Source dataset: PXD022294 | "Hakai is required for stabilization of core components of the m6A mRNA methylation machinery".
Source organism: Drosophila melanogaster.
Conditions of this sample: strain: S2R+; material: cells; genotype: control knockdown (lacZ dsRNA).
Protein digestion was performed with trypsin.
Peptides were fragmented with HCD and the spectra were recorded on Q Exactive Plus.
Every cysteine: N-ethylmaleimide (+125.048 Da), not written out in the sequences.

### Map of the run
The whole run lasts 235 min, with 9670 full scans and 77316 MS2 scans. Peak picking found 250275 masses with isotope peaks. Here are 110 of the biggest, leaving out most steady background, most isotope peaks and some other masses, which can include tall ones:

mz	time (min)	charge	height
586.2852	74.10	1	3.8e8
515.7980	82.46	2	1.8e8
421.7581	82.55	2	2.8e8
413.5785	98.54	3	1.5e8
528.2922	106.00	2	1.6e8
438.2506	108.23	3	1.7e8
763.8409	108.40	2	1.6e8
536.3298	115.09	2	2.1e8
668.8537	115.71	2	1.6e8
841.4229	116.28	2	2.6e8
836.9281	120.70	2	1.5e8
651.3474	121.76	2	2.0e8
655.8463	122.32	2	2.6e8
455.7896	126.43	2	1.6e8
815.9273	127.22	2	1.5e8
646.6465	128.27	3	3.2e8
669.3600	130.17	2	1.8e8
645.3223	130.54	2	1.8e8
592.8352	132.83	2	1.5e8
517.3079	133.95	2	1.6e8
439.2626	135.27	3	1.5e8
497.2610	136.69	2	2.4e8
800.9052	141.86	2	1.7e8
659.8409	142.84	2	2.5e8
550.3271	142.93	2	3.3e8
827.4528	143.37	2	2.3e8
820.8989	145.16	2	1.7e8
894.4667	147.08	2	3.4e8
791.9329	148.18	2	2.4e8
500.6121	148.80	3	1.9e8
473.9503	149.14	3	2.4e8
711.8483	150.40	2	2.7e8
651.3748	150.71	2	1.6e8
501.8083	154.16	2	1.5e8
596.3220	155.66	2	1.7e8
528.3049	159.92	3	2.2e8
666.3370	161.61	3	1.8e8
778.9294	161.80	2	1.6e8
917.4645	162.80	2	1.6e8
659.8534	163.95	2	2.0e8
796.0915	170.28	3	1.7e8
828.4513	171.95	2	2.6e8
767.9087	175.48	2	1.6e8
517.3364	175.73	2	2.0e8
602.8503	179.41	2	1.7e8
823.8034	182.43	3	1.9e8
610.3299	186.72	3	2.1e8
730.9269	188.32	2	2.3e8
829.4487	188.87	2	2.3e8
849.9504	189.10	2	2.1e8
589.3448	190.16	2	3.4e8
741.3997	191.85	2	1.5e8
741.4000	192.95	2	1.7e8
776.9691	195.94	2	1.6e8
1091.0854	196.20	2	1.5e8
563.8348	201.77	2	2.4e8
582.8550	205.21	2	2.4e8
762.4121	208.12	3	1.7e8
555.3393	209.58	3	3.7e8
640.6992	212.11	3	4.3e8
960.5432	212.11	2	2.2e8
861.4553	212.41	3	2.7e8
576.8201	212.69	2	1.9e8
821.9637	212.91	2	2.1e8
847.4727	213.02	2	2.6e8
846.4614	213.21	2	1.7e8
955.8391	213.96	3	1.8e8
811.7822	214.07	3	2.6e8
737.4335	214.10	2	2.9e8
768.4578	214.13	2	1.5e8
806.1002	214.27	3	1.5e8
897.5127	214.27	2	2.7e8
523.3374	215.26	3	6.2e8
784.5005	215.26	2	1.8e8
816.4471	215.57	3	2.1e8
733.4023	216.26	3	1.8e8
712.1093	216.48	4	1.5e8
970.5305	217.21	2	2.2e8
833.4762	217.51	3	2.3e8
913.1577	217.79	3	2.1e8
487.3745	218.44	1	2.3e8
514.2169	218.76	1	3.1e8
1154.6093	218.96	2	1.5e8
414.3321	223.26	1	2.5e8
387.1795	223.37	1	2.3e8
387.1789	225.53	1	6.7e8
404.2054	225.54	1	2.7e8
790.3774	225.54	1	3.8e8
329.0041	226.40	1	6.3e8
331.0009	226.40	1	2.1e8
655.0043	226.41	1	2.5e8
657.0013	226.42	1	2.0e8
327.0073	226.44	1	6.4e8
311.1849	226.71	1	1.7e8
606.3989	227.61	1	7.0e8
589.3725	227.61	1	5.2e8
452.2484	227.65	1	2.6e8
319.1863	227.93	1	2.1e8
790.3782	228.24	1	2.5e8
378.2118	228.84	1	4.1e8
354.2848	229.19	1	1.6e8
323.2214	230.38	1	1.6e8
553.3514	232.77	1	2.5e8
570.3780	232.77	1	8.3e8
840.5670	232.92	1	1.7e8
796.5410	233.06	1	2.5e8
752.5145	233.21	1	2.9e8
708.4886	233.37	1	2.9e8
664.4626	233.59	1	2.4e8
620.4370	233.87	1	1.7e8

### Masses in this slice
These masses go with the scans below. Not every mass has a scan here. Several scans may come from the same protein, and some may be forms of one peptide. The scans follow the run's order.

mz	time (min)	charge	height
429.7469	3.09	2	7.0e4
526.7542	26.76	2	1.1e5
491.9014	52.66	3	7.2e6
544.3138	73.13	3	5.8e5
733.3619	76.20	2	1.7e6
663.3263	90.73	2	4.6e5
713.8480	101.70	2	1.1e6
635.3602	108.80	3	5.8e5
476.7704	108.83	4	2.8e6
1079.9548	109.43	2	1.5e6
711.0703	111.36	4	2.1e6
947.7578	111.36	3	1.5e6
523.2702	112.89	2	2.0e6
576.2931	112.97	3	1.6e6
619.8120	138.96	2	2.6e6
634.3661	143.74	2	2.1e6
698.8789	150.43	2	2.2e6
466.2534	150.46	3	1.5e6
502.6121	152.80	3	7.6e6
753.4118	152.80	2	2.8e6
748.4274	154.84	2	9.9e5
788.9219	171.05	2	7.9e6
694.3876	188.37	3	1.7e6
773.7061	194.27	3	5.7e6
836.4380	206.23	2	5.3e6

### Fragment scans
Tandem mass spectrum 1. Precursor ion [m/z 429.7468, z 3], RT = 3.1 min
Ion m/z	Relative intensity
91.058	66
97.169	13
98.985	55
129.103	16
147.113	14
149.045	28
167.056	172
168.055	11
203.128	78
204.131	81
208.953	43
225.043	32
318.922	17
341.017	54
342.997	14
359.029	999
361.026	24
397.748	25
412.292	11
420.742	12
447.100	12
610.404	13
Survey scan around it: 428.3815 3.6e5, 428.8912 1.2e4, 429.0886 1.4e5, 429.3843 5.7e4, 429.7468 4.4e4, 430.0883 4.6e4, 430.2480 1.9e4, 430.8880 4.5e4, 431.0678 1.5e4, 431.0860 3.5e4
Putative peptide: no peptide assigned

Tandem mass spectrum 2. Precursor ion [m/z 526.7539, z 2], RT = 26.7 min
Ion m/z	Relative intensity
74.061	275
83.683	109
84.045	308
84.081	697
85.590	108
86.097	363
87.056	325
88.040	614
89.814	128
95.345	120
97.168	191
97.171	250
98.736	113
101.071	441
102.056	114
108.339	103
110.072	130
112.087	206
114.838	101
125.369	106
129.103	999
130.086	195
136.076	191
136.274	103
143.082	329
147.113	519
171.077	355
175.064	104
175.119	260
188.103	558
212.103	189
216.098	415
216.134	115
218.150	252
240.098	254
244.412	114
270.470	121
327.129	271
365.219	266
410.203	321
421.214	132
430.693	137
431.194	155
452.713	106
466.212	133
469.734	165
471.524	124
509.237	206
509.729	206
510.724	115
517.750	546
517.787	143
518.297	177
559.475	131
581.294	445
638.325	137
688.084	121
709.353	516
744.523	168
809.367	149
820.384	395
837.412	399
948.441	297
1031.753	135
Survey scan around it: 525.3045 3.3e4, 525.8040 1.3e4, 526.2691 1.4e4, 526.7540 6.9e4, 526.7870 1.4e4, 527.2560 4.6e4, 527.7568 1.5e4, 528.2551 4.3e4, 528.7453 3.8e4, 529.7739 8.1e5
Putative peptide: NTQQSEFAK
Certainty: near certain
Other contenders: nothing close
Protein: non-specific serine/threonine protein kinase (Lk6, Q9VGI5)
Interpreted peaks: 147.113 y1, 218.150 y2, 365.219 y3, 581.294 y5, 709.353 y6, 837.412 y7, 469.734 y8²⁺, 216.098 b2, 129.103 y1-H2O, 130.086 y1-NH3, 820.384 y7-NH3, 410.203 y7-H2O²⁺, 327.129 b3-NH3, 87.056 a1, 188.103 a2, 517.750 precursor-H2O²⁺, 74.061 imm T, 84.045 imm E-H2O, 84.081 imm K-NH3, 101.071 imm Q, 102.056 imm E

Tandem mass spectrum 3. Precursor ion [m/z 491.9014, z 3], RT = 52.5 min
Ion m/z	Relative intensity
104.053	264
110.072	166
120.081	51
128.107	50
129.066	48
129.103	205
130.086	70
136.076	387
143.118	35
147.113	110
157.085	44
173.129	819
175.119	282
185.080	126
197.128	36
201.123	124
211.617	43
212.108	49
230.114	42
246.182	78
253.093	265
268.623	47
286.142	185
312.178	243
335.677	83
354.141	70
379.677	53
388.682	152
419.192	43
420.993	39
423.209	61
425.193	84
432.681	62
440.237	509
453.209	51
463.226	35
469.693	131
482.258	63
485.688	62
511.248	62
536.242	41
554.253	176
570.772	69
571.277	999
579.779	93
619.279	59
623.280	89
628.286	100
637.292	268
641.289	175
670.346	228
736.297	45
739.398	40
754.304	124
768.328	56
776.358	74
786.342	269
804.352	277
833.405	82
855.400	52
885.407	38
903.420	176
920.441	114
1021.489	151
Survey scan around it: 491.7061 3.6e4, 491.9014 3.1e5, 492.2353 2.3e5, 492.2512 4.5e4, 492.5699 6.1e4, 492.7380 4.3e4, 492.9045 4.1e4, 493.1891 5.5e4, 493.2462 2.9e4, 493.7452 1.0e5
Putative peptide: unassigned

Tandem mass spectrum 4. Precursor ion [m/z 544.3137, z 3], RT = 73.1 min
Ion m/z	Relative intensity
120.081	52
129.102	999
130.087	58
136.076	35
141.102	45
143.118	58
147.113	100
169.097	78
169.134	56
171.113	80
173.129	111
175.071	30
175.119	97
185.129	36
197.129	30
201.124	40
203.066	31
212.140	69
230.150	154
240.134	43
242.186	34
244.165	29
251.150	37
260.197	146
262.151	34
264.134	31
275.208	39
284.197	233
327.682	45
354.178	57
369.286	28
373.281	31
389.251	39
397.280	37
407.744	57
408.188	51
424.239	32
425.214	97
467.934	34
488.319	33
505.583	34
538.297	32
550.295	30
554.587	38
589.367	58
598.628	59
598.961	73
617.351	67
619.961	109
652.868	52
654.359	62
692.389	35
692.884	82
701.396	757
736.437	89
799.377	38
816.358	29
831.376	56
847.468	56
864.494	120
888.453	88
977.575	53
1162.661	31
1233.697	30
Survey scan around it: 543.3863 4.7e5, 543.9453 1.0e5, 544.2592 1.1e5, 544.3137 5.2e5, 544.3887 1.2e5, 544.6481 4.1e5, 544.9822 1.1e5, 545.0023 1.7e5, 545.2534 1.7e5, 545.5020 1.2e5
Putative peptide: TKPAANAIQFTVNKK
Certainty: near certain
Other contenders: nothing close
Protein: Ribonucleoside-diphosphate reductase large subunit (RnrL, P48591)
Interpreted peaks: 147.113 y1, 275.208 y2, 389.251 y3, 488.319 y4, 589.367 y5, 736.437 y6, 864.494 y7, 977.575 y8, 1162.661 y10, 1233.697 y11, 617.351 y11²⁺, 652.868 y12²⁺, 701.396 y13²⁺, 467.934 y13³⁺, 230.150 b2, 654.359 b7, 327.682 b7²⁺, 129.102 y1-H2O, 130.087 y1-NH3, 847.468 y7-NH3, 424.239 y7-NH3²⁺, 692.389 y13-H2O²⁺, 692.884 y13-NH3²⁺, 212.140 b2-H2O, 240.134 internal PAA, 354.178 internal PAAN, 425.214 internal PAANA, 538.297 internal PAANAI, 120.081 imm F

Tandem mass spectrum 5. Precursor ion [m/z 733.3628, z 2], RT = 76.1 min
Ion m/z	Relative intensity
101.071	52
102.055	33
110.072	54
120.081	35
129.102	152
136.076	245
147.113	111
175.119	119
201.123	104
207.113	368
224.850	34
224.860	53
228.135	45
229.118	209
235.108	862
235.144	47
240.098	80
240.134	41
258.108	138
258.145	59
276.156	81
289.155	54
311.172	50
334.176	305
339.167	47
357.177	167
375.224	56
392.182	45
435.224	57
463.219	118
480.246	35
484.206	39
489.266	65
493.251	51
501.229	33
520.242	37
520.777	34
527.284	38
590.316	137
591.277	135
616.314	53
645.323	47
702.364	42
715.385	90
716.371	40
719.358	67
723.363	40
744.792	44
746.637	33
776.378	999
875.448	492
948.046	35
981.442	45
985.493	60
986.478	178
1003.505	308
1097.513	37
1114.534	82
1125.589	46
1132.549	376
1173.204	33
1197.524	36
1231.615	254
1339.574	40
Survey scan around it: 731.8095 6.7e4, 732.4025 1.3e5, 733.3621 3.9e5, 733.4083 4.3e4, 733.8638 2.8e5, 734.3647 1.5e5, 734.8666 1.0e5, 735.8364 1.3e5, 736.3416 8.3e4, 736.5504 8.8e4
Putative peptide: AYVEQVGETNVEK
Certainty: near certain
Other contenders: nothing close
Protein: non-specific serine/threonine protein kinase (Lk6, Q9VGI5)
Interpreted peaks: 147.113 y1, 276.156 y2, 375.224 y3, 489.266 y4, 590.316 y5, 719.358 y6, 776.378 y7, 875.448 y8, 1003.505 y9, 1132.549 y10, 1231.615 y11, 616.314 y11²⁺, 235.108 b2, 334.176 b3, 463.219 b4, 591.277 b5, 129.102 y1-H2O, 258.145 y2-H2O, 985.493 y9-H2O, 986.478 y9-NH3, 493.251 y9-H2O²⁺, 1114.534 y10-H2O, 207.113 a2, 435.224 a4, 201.123 internal VE-CO, 228.135 internal QV, 229.118 internal VE, 240.098 internal EQ-H2O, 258.108 internal EQ, 339.167 internal VEQ-H2O, 357.177 internal VEQ, 392.182 internal YVE, 520.242 internal YVEQ, 101.071 imm Q, 102.055 imm E, 136.076 imm Y

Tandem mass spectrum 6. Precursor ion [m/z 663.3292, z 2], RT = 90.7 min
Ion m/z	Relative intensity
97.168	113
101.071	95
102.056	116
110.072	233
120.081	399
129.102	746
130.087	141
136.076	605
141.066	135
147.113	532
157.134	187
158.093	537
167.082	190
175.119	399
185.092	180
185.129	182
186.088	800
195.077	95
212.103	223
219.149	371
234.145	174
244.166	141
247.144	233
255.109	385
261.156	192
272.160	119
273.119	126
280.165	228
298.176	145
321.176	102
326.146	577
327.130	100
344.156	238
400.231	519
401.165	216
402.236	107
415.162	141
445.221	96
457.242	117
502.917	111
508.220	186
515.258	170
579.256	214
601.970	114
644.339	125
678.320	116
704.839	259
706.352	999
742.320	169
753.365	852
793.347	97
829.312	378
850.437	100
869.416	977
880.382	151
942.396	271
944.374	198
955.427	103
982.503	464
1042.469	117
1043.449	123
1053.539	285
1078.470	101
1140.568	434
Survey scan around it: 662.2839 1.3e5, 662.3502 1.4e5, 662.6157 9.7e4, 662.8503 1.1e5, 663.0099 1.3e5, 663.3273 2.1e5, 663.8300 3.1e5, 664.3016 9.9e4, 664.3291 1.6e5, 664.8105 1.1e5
Putative peptide: NASAIYPNSGGFK
Certainty: near certain
Other contenders: nothing close
Protein: non-specific serine/threonine protein kinase (Lk6, Q9VGI5)
Interpreted peaks: 147.113 y1, 706.352 y7, 869.416 y8, 982.503 y9, 1053.539 y10, 1140.568 y11, 186.088 b2, 273.119 b3, 344.156 b4, 457.242 b5, 129.102 y1-H2O, 130.087 y1-NH3, 255.109 b3-H2O, 326.146 b4-H2O, 327.130 b4-NH3, 158.093 a2, 157.134 internal AI-CO, 185.129 internal AI, 212.103 internal PN, 272.160 internal SAI, 120.081 imm F, 136.076 imm Y

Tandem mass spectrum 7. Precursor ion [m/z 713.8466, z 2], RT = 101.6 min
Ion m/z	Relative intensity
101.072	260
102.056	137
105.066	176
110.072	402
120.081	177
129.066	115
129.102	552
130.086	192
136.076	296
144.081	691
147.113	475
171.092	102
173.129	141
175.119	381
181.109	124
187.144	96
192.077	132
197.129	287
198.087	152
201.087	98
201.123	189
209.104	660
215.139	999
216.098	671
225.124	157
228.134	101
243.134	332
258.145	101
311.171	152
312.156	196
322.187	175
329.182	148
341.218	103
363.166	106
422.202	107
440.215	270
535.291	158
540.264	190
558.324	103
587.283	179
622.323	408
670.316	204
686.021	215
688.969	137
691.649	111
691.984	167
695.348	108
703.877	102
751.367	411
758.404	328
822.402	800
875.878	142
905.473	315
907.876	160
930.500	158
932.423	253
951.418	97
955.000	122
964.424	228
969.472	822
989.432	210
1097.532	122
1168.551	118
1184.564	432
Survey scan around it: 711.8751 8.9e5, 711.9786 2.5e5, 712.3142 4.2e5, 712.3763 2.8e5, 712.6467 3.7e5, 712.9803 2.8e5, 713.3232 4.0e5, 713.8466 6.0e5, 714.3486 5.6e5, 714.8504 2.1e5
Putative peptide: EISQFAESAM[Oxidation]AVK
Certainty: near certain
Other contenders: nothing close
Protein: non-specific serine/threonine protein kinase (Lk6, Q9VGI5)
Interpreted peaks: 147.113 y1, 535.291 y5, 622.323 y6, 751.367 y7, 822.402 y8, 969.472 y9, 1097.532 y10, 1184.564 y11, 243.134 b2, 129.102 y1-H2O, 130.086 y1-NH3, 558.324 y6-CH4SO, 758.404 y8-CH4SO, 905.473 y9-CH4SO, 540.264 y10-H2O²⁺, 225.124 b2-H2O, 312.156 b3-H2O, 440.215 b4-H2O, 587.283 b5-H2O, 102.056 a1, 215.139 a2, 311.171 internal ISQ-H2O, 329.182 internal ISQ, 363.166 internal SQF, 101.072 imm Q, 120.081 imm F

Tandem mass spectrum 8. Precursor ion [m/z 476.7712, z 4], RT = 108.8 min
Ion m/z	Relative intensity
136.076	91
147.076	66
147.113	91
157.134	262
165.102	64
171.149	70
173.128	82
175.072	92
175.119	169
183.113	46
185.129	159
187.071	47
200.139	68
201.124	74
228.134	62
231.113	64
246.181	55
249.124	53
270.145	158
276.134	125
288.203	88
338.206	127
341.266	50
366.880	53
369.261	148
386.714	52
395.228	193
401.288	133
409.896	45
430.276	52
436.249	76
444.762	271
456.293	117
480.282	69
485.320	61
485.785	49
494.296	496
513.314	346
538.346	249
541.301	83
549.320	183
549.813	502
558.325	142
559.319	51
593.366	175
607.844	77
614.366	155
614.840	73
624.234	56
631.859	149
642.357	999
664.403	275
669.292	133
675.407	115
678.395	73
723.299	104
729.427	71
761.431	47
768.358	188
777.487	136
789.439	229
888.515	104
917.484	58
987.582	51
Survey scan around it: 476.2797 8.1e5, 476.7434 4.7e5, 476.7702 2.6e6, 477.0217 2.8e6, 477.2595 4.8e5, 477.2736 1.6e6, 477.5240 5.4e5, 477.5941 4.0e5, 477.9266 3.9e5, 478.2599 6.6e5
Putative peptide: RVLSGEFQVVNHHLLR
Certainty: near certain
Other contenders: nothing close
Protein: Ribonucleoside-diphosphate reductase large subunit (RnrL, P48591)
Interpreted peaks: 175.119 y1, 288.203 y2, 401.288 y3, 538.346 y4, 675.407 y5, 338.206 y5²⁺, 395.228 y6²⁺, 888.515 y7, 444.762 y7²⁺, 987.582 y8, 494.296 y8²⁺, 631.859 y10²⁺, 369.261 b3, 456.293 b4, 513.314 b5, 642.357 b6, 917.484 b8, 386.714 y6-NH3²⁺, 436.249 y7-NH3²⁺, 485.785 y8-NH3²⁺, 549.813 y9-NH3²⁺, 341.266 a3, 485.320 a5, 614.366 a6, 173.128 internal LS-CO, 183.113 internal LS-H2O, 187.071 internal GE, 200.139 internal QV-CO, 201.124 internal LS, 228.134 internal QV, 276.134 internal FQ
Apparently also in the isolation window: SSLALAYVK/2 at m/z 476.28, with 147.113 y1, 175.072 b2, 246.181 y2, 480.282 y4, 593.366 y5, 664.403 y6, 777.487 y7

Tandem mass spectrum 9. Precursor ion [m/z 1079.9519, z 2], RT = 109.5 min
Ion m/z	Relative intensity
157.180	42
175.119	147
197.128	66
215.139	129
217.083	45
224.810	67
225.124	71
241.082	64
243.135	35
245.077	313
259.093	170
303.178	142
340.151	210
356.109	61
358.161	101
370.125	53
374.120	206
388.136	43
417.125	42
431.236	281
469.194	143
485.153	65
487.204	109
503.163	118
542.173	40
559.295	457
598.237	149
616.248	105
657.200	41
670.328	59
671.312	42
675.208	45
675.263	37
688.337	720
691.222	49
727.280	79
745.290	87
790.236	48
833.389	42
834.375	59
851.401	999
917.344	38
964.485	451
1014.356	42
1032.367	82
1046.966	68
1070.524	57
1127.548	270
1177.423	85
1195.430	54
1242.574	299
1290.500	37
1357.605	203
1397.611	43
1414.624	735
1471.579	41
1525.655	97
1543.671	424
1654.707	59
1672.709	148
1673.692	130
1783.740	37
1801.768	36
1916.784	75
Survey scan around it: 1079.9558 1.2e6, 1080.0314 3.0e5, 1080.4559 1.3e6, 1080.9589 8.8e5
Putative peptide: ELDEEEGDDYLYEQQQR
Certainty: near certain
Other contenders: nothing close
Protein: non-specific serine/threonine protein kinase (Lk6, Q9VGI5)
Interpreted peaks: 175.119 y1, 303.178 y2, 431.236 y3, 559.295 y4, 688.337 y5, 851.401 y6, 964.485 y7, 1127.548 y8, 1242.574 y9, 1357.605 y10, 1414.624 y11, 1543.671 y12, 1672.709 y13, 1801.768 y14, 1916.784 y15, 243.135 b2, 358.161 b3, 487.204 b4, 616.248 b5, 745.290 b6, 917.344 b8, 1032.367 b9, 1195.430 b10, 1471.579 b12, 670.328 y5-H2O, 671.312 y5-NH3, 833.389 y6-H2O, 834.375 y6-NH3, 1397.611 y11-NH3, 1525.655 y12-H2O, 1654.707 y13-H2O, 1783.740 y14-H2O, 225.124 b2-H2O, 340.151 b3-H2O, 469.194 b4-H2O, 598.237 b5-H2O, 727.280 b6-H2O, 1014.356 b9-H2O, 1177.423 b10-H2O, 1290.500 b11-H2O, 215.139 a2, 217.083 internal DE-CO, 241.082 internal EE-H2O, 245.077 internal DE, 259.093 internal EE, 356.109 internal DEE-H2O, 370.125 internal EEE-H2O, 374.120 internal DEE, 388.136 internal EEE, 417.125 internal EGDD, 503.163 internal DEEE

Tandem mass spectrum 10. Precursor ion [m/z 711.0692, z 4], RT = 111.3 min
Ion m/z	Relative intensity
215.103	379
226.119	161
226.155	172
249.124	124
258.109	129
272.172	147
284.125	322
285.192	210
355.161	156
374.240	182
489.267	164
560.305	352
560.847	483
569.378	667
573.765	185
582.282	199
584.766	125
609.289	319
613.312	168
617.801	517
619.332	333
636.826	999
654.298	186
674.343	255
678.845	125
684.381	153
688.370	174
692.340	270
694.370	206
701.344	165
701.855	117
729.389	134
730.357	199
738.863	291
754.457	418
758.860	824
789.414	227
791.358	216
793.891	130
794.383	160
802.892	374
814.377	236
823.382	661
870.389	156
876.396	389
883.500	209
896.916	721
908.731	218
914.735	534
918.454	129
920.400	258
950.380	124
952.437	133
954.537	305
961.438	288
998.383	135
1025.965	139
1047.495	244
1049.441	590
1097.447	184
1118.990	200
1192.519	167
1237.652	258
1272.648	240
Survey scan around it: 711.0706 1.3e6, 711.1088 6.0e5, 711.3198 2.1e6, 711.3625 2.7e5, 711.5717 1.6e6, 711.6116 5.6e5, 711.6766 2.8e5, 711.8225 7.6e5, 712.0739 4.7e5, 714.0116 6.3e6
Putative peptide: VDDKFGEEEFEDEPKEETQADNLK
Certainty: near certain
Other contenders: nothing close
Protein: non-specific serine/threonine protein kinase (Lk6, Q9VGI5)
Interpreted peaks: 374.240 y3, 489.267 y4, 560.305 y5, 688.370 y6, 789.414 y7, 918.454 y8, 1047.495 y9, 1272.648 y11, 636.826 y11²⁺, 701.344 y12²⁺, 758.860 y13²⁺, 823.382 y14²⁺, 896.916 y15²⁺, 961.438 y16²⁺, 1025.965 y17²⁺, 1118.990 y19²⁺, 1192.519 y20²⁺, 876.396 y22³⁺, 914.735 y23³⁺, 215.103 b2, 791.358 b7, 920.400 b8, 1049.441 b9, 692.340 y12-H2O²⁺, 814.377 y14-H2O²⁺, 952.437 y16-H2O²⁺, 226.155 internal PK

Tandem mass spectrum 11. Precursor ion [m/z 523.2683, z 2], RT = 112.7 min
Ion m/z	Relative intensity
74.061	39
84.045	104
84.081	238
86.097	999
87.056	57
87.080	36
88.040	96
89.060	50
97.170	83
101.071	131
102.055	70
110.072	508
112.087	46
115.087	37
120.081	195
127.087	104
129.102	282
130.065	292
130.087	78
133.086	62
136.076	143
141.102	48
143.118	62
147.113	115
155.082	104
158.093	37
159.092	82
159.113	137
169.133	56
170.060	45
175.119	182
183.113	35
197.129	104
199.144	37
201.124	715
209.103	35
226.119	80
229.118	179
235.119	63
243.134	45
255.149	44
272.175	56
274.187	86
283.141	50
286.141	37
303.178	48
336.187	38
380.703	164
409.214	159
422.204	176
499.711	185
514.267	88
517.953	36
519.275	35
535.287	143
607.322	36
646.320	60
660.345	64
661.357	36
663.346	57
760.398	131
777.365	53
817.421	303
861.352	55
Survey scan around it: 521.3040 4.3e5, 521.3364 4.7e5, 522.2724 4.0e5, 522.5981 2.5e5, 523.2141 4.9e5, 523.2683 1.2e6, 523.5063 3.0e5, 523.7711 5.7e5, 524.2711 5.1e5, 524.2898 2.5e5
Putative peptide: unassigned

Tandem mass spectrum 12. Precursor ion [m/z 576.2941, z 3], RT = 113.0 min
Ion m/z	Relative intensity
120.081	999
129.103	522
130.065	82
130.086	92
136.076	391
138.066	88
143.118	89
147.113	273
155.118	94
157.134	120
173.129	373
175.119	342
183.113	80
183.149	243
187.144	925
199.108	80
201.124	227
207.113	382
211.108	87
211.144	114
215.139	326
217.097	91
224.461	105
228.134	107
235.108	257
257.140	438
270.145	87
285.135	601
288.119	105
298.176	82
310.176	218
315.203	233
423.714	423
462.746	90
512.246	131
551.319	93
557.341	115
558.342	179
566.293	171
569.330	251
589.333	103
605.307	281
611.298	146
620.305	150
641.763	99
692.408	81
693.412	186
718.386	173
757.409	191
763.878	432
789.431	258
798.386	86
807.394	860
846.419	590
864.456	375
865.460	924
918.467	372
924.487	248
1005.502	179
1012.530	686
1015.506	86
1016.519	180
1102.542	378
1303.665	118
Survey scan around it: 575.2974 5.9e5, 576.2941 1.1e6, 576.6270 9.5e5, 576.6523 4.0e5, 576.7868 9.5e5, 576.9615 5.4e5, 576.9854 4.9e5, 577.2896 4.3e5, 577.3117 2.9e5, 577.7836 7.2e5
Putative peptide: ISSSLHSSTFQELYK
Certainty: very likely
Other contenders: nothing close
Protein: non-specific serine/threonine protein kinase (Lk6, Q9VGI5)
Interpreted peaks: 147.113 y1, 310.176 y2, 1015.506 y8, 1102.542 y9, 620.305 y10²⁺, 763.878 y13²⁺, 807.394 y14²⁺, 201.124 b2, 129.103 y1-H2O, 130.086 y1-NH3, 611.298 y10-H2O²⁺, 798.386 y14-H2O²⁺, 183.113 b2-H2O, 270.145 b3-H2O, 173.129 a2, 120.081 imm F, 136.076 imm Y
Apparently also in the isolation window: FSEALANSWK/2 at m/z 576.79, with 235.108 b2, 605.307 y5, 718.386 y6, 789.431 y7, 918.467 y8, 1005.502 y9

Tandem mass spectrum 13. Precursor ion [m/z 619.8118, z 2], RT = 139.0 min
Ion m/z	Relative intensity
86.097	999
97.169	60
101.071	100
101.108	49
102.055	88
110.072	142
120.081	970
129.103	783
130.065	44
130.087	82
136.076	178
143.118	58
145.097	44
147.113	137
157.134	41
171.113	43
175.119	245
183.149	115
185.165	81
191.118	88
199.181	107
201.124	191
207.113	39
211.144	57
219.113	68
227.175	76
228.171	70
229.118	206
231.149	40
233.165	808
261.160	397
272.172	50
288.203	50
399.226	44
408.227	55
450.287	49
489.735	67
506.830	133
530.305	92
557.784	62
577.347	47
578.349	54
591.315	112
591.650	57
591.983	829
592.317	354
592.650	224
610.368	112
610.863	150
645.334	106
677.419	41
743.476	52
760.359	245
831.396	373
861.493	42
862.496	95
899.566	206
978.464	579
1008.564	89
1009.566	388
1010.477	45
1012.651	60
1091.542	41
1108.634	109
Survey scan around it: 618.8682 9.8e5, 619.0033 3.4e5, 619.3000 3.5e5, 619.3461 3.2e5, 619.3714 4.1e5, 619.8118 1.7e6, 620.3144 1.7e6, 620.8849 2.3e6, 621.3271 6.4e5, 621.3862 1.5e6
Putative peptide: FLFADDNQLR
Certainty: near certain
Other contenders: nothing close
Protein: Protein lap1 (Lap1, Q9V780)
Interpreted peaks: 175.119 y1, 288.203 y2, 530.305 y4, 645.334 y5, 760.359 y6, 831.396 y7, 978.464 y8, 489.735 y8²⁺, 1091.542 y9, 261.160 b2, 408.227 b3, 233.165 a2, 191.118 internal FA-CO, 219.113 internal FA, 86.097 imm L/I, 101.071 imm Q, 120.081 imm F

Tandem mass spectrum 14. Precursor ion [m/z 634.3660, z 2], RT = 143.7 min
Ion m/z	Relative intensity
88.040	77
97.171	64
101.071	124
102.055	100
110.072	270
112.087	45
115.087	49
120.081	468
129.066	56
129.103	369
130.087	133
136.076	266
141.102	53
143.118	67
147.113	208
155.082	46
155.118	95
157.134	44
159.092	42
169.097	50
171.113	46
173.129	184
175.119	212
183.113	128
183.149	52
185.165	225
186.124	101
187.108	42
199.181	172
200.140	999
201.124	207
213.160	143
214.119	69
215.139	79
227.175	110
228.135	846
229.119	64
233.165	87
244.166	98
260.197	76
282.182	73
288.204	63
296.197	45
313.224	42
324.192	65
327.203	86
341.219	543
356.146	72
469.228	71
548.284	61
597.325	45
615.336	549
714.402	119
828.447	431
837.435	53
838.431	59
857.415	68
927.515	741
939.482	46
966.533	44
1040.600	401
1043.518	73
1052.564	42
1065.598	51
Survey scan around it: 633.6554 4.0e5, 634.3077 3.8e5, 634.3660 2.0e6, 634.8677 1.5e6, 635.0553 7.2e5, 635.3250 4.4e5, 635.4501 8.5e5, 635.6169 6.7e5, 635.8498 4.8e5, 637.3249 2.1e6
Putative peptide: NLIVNVPEEIK
Certainty: near certain
Other contenders: nothing close
Protein: Protein lap1 (Lap1, Q9V780)
Interpreted peaks: 147.113 y1, 260.197 y2, 615.336 y5, 714.402 y6, 828.447 y7, 927.515 y8, 1040.600 y9, 228.135 b2, 341.219 b3, 129.103 y1-H2O, 130.087 y1-NH3, 597.325 y5-H2O, 324.192 b3-NH3, 200.140 a2, 313.224 a3, 185.165 internal IV-CO, 186.124 internal VN-CO, 199.181 internal LI-CO, 213.160 internal IV, 214.119 internal VN, 227.175 internal LI, 327.203 internal IVN, 356.146 internal PEE, 469.228 internal PEEI, 102.055 imm E

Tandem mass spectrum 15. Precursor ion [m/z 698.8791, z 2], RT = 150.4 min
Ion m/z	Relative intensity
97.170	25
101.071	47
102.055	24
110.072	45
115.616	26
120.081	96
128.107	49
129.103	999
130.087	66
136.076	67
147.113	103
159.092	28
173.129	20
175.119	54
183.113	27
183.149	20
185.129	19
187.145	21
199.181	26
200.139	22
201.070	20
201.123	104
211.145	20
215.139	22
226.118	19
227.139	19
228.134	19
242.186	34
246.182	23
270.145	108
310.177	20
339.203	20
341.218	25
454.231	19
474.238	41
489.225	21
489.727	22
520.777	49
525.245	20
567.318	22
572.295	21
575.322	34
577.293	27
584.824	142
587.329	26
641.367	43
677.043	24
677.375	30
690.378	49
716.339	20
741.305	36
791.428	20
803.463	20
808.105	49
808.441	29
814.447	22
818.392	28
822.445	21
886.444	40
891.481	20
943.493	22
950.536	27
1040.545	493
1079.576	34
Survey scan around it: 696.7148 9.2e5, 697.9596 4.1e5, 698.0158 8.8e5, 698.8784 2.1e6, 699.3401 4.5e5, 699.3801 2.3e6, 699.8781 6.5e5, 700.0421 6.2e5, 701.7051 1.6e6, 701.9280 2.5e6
Putative peptide: DLKPENILCVK
Certainty: near certain
Other contenders: nothing close
Protein: non-specific serine/threonine protein kinase (Lk6, Q9VGI5)
Interpreted peaks: 147.113 y1, 246.182 y2, 474.238 y3, 587.329 y4, 814.447 y6, 943.493 y7, 1040.545 y8, 520.777 y8²⁺, 584.824 y9²⁺, 641.367 y10²⁺, 129.103 y1-H2O, 130.087 y1-NH3, 339.203 b3-H2O, 201.123 a2, 341.218 internal NIL, 454.231 internal PENI, 567.318 internal PENIL, 102.055 imm E

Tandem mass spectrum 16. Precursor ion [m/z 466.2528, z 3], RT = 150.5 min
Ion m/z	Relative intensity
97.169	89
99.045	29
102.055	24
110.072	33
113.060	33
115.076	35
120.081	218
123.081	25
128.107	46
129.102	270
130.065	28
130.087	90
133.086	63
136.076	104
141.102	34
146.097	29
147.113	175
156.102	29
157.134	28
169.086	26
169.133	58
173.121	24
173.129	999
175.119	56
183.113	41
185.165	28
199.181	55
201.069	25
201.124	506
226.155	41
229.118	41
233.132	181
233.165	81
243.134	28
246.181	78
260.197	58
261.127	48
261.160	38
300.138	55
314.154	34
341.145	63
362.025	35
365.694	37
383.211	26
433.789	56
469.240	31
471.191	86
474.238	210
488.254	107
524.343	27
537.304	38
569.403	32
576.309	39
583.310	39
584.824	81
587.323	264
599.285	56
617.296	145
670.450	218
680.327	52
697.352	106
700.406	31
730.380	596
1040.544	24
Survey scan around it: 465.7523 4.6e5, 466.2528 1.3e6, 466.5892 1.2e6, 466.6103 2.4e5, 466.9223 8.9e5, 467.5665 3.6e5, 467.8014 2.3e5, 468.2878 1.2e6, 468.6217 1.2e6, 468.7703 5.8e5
Same neutral mass as scan 15, at another charge and at about the same time. The peaks in common include scan 15's y1, y2, y3, y4, y8 and y9²⁺.
Putative peptide: DLKPENILCVK
Certainty: near certain
Other contenders: nothing close
Protein: non-specific serine/threonine protein kinase (Lk6, Q9VGI5)
Interpreted peaks: 147.113 y1, 246.181 y2, 474.238 y3, 587.323 y4, 700.406 y5, 1040.544 y8, 584.824 y9²⁺, 229.118 b2, 583.310 b5, 697.352 b6, 129.102 y1-H2O, 130.087 y1-NH3, 576.309 y9-NH3²⁺, 680.327 b6-NH3, 201.124 a2, 341.145 internal PEN, 469.240 internal KPEN, 102.055 imm E

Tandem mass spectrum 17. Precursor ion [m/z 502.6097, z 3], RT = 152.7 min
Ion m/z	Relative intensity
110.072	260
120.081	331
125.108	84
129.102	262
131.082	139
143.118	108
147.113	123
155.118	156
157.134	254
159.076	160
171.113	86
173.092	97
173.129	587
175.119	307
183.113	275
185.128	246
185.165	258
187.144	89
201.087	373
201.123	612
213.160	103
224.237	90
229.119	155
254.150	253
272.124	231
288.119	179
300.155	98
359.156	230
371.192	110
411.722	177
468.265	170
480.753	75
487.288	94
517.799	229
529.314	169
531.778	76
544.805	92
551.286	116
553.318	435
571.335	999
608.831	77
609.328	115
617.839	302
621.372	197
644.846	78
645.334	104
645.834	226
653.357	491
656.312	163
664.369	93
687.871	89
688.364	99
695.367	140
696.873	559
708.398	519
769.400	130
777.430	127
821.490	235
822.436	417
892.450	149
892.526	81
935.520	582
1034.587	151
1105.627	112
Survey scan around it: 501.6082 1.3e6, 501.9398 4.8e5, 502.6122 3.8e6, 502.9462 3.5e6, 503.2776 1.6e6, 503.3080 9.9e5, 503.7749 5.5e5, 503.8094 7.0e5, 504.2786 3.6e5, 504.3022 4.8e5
Putative peptide: LSAEAVLNHPWIR
Certainty: very likely
Other contenders: nothing close
Protein: non-specific serine/threonine protein kinase (Lk6, Q9VGI5)
Interpreted peaks: 175.119 y1, 571.335 y4, 708.398 y5, 822.436 y6, 411.722 y6²⁺, 935.520 y7, 468.265 y7²⁺, 1034.587 y8, 517.799 y8²⁺, 1105.627 y9, 553.318 y9²⁺, 617.839 y10²⁺, 653.357 y11²⁺, 696.873 y12²⁺, 201.123 b2, 544.805 y9-NH3²⁺, 608.831 y10-H2O²⁺, 609.328 y10-NH3²⁺, 644.846 y11-NH3²⁺, 687.871 y12-H2O²⁺, 688.364 y12-NH3²⁺, 183.113 b2-H2O, 254.150 b3-H2O, 173.129 a2, 131.082 internal SA-CO, 143.118 internal AV-CO, 159.076 internal SA, 171.113 internal AV, 173.092 internal AE-CO, 185.165 internal VL-CO, 201.087 internal AE, 213.160 internal VL, 272.124 internal AEA, 288.119 internal SAE, 300.155 internal EAV, 359.156 internal SAEA, 371.192 internal AEAV, 110.072 imm H

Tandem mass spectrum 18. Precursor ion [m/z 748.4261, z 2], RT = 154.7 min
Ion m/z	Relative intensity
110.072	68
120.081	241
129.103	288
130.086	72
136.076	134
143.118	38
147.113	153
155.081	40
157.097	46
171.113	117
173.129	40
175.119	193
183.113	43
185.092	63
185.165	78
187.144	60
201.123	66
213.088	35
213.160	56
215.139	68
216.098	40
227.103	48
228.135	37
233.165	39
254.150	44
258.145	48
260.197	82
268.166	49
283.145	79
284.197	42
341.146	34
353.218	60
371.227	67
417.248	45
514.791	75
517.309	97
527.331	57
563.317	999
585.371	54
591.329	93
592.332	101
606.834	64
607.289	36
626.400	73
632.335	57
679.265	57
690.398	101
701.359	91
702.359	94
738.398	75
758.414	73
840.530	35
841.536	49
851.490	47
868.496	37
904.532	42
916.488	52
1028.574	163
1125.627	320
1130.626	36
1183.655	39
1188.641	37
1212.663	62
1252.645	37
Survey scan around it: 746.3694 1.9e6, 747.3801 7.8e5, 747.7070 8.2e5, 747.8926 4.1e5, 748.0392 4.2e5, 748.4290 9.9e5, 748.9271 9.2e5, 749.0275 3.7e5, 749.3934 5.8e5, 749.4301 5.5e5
Putative peptide: IGLSPPSESVLLQR
Certainty: likely
Other contenders: nothing close
Protein: non-specific serine/threonine protein kinase (Lk6, Q9VGI5), if the peptide is right
Interpreted peaks: 175.119 y1, 1028.574 y9, 514.791 y9²⁺, 1125.627 y10, 563.317 y10²⁺, 1212.663 y11, 606.834 y11²⁺, 171.113 b2, 284.197 b3, 371.227 b4, 353.218 b4-H2O, 143.118 a2, 258.145 internal GLS

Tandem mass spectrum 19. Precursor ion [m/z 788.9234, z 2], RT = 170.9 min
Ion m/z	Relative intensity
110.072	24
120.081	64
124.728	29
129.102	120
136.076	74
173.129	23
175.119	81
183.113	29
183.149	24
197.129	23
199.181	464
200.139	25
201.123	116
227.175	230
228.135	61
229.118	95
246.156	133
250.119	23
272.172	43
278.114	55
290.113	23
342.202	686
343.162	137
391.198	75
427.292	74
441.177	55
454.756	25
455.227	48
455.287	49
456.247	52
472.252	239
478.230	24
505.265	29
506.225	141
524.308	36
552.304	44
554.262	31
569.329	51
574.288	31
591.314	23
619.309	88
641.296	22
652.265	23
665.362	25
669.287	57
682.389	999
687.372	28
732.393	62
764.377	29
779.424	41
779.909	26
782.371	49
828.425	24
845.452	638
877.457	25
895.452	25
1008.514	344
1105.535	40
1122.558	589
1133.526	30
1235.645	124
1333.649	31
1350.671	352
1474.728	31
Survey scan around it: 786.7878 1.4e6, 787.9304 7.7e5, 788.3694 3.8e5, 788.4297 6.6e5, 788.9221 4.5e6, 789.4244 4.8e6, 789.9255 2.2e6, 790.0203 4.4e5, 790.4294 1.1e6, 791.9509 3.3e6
Putative peptide: IIDINYYPLPEAR
Certainty: near certain
Other contenders: nothing close
Protein: Ribonucleoside-diphosphate reductase large subunit (RnrL, P48591)
Interpreted peaks: 175.119 y1, 246.156 y2, 472.252 y4, 682.389 y6, 845.452 y7, 1008.514 y8, 1122.558 y9, 1235.645 y10, 1350.671 y11, 227.175 b2, 342.202 b3, 455.287 b4, 569.329 b5, 732.393 b6, 895.452 b7, 455.227 y4-NH3, 665.362 y6-NH3, 828.425 y7-NH3, 1105.535 y9-NH3, 1333.649 y11-NH3, 552.304 b5-NH3, 199.181 a2, 427.292 a4, 200.139 internal IN-CO, 201.123 internal ID-CO, 228.135 internal IN, 229.118 internal ID, 250.119 internal NY-CO, 278.114 internal NY, 343.162 internal DIN, 391.198 internal INY, 441.177 internal NYY, 456.247 internal IDIN, 506.225 internal DINY, 554.262 internal INYY, 136.076 imm Y

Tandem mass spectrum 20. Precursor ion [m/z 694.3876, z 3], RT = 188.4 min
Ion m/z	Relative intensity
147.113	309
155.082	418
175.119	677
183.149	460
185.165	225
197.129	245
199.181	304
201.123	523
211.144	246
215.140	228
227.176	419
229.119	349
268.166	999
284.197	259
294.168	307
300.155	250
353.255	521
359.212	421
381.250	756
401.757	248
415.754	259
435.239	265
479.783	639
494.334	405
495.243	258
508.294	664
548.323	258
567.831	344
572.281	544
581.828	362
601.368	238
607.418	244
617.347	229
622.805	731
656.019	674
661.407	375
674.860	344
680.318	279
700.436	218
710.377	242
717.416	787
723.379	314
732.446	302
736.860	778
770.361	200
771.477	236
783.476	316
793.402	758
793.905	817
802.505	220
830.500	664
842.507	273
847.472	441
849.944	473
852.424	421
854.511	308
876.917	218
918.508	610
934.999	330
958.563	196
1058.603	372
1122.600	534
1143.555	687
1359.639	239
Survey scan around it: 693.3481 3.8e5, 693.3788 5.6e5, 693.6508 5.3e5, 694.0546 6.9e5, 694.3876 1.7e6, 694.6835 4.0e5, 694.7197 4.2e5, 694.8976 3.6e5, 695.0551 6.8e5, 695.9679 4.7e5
Putative peptide: HRPVGIGIQGFADALILM[Oxidation]R selected as M+1
Certainty: near certain
Other contenders: nothing close
Protein: Ribonucleoside-diphosphate reductase large subunit (RnrL, P48591)
Interpreted peaks: 175.119 y1, 435.239 y3, 548.323 y4, 661.407 y5, 732.446 y6, 847.472 y7, 918.508 y8, 1122.600 y10, 294.168 b2, 717.416 b7, 359.212 b7²⁺, 830.500 b8, 415.754 b8²⁺, 958.563 b9, 479.783 b9²⁺, 508.294 b10²⁺, 581.828 b11²⁺, 617.347 b12²⁺, 674.860 b13²⁺, 710.377 b14²⁺, 783.476 y7-CH4SO, 854.511 y8-CH4SO, 1058.603 y10-CH4SO, 802.505 a8, 284.197 internal IGI, 300.155 internal DAL

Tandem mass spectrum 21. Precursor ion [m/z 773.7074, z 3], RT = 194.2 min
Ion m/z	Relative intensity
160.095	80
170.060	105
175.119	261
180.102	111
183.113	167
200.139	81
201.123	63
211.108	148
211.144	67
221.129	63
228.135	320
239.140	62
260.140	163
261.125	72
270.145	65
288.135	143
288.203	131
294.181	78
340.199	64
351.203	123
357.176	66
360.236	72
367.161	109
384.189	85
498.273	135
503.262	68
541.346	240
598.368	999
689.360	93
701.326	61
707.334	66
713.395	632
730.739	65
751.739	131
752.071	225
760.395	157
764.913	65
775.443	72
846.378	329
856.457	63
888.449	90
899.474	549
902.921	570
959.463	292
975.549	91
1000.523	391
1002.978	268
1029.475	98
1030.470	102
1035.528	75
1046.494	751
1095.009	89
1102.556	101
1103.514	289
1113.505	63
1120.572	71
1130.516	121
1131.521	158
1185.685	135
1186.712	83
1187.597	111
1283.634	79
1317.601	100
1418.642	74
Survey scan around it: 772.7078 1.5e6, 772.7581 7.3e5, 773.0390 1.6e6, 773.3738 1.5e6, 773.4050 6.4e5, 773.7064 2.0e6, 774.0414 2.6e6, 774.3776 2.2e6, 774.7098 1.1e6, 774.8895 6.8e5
Putative peptide: LNSSIIYDRDFGYNYFGFK
Certainty: near certain
Other contenders: nothing close
Protein: Ribonucleoside-diphosphate reductase large subunit (RnrL, P48591)
Interpreted peaks: 294.181 y2, 351.203 y3, 498.273 y4, 707.334 y11²⁺, 846.378 y13²⁺, 902.921 y14²⁺, 959.463 y15²⁺, 1002.978 y16²⁺, 1046.494 y17²⁺, 1103.514 y18²⁺, 228.135 b2, 1095.009 y18-NH3²⁺, 211.108 b2-NH3, 384.189 b4-H2O, 888.449 b8-H2O, 200.139 a2

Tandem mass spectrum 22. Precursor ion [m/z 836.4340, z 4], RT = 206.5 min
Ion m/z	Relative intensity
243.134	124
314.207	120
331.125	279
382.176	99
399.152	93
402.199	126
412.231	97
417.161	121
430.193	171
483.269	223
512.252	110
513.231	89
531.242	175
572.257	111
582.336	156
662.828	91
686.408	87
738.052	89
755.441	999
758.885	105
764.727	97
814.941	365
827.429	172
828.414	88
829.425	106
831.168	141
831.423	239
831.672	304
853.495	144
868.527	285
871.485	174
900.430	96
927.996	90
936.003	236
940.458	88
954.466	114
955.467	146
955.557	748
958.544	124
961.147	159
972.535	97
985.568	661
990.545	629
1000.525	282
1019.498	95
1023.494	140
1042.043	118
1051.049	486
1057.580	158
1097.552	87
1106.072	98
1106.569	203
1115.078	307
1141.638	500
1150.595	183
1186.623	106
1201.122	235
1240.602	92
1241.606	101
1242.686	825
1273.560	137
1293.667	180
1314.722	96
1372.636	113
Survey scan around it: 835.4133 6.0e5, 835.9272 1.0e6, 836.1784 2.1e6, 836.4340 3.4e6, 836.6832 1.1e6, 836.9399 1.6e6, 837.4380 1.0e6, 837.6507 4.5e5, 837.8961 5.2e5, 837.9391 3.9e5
Putative peptide: no peptide assigned

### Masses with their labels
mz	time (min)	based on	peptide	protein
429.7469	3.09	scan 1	unknown	-
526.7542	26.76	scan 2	NTQQSEFAK	Lk6
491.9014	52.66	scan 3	unknown	-
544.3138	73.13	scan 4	TKPAANAIQFTVNKK	RnrL
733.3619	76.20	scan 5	AYVEQVGETNVEK	Lk6
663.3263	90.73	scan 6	NASAIYPNSGGFK	Lk6
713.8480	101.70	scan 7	EISQFAESAM[Oxidation]AVK	Lk6
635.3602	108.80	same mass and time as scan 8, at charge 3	RVLSGEFQVVNHHLLR	RnrL
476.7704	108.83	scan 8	RVLSGEFQVVNHHLLR	RnrL
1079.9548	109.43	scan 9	ELDEEEGDDYLYEQQQR	Lk6
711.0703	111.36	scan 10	VDDKFGEEEFEDEPKEETQADNLK	Lk6
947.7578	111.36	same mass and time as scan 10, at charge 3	VDDKFGEEEFEDEPKEETQADNLK	Lk6
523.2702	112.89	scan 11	unknown	-
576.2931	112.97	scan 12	ISSSLHSSTFQELYK	Lk6
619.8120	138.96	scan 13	FLFADDNQLR	Lap1
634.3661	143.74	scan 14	NLIVNVPEEIK	Lap1
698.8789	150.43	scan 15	DLKPENILCVK	Lk6
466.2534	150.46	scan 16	DLKPENILCVK	Lk6
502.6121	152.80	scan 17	LSAEAVLNHPWIR	Lk6
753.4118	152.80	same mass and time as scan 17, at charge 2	LSAEAVLNHPWIR	Lk6
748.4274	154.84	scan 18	IGLSPPSESVLLQR (uncertain)	Lk6, if the peptide is right
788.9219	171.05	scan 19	IIDINYYPLPEAR	RnrL
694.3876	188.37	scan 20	HRPVGIGIQGFADALILM[Oxidation]R selected as M+1	RnrL
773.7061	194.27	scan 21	LNSSIIYDRDFGYNYFGFK	RnrL
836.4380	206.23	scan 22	unknown	-

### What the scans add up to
- Scans 2, 5, 6, 7, 9, 10, 12, 15, 16 and 17: 9 peptides of non-specific serine/threonine protein kinase (Lk6, Q9VGI5). These scans cover residues 52-66, 187-197, 340-352, 385-397, 481-493, 569-609, 613-625 and 650-658 of its 1090 residues. Scan 18 may belong here too.
- Scans 4, 8, 19, 20 and 21: 5 peptides of Ribonucleoside-diphosphate reductase large subunit (RnrL, P48591). These scans cover residues 142-160, 491-503, 509-527, 639-654 and 752-766 of its 812 residues.
- Scans 13 and 14: 2 peptides of Protein lap1 (Lap1, Q9V780). These scans cover residues 96-106 and 320-329 of its 849 residues.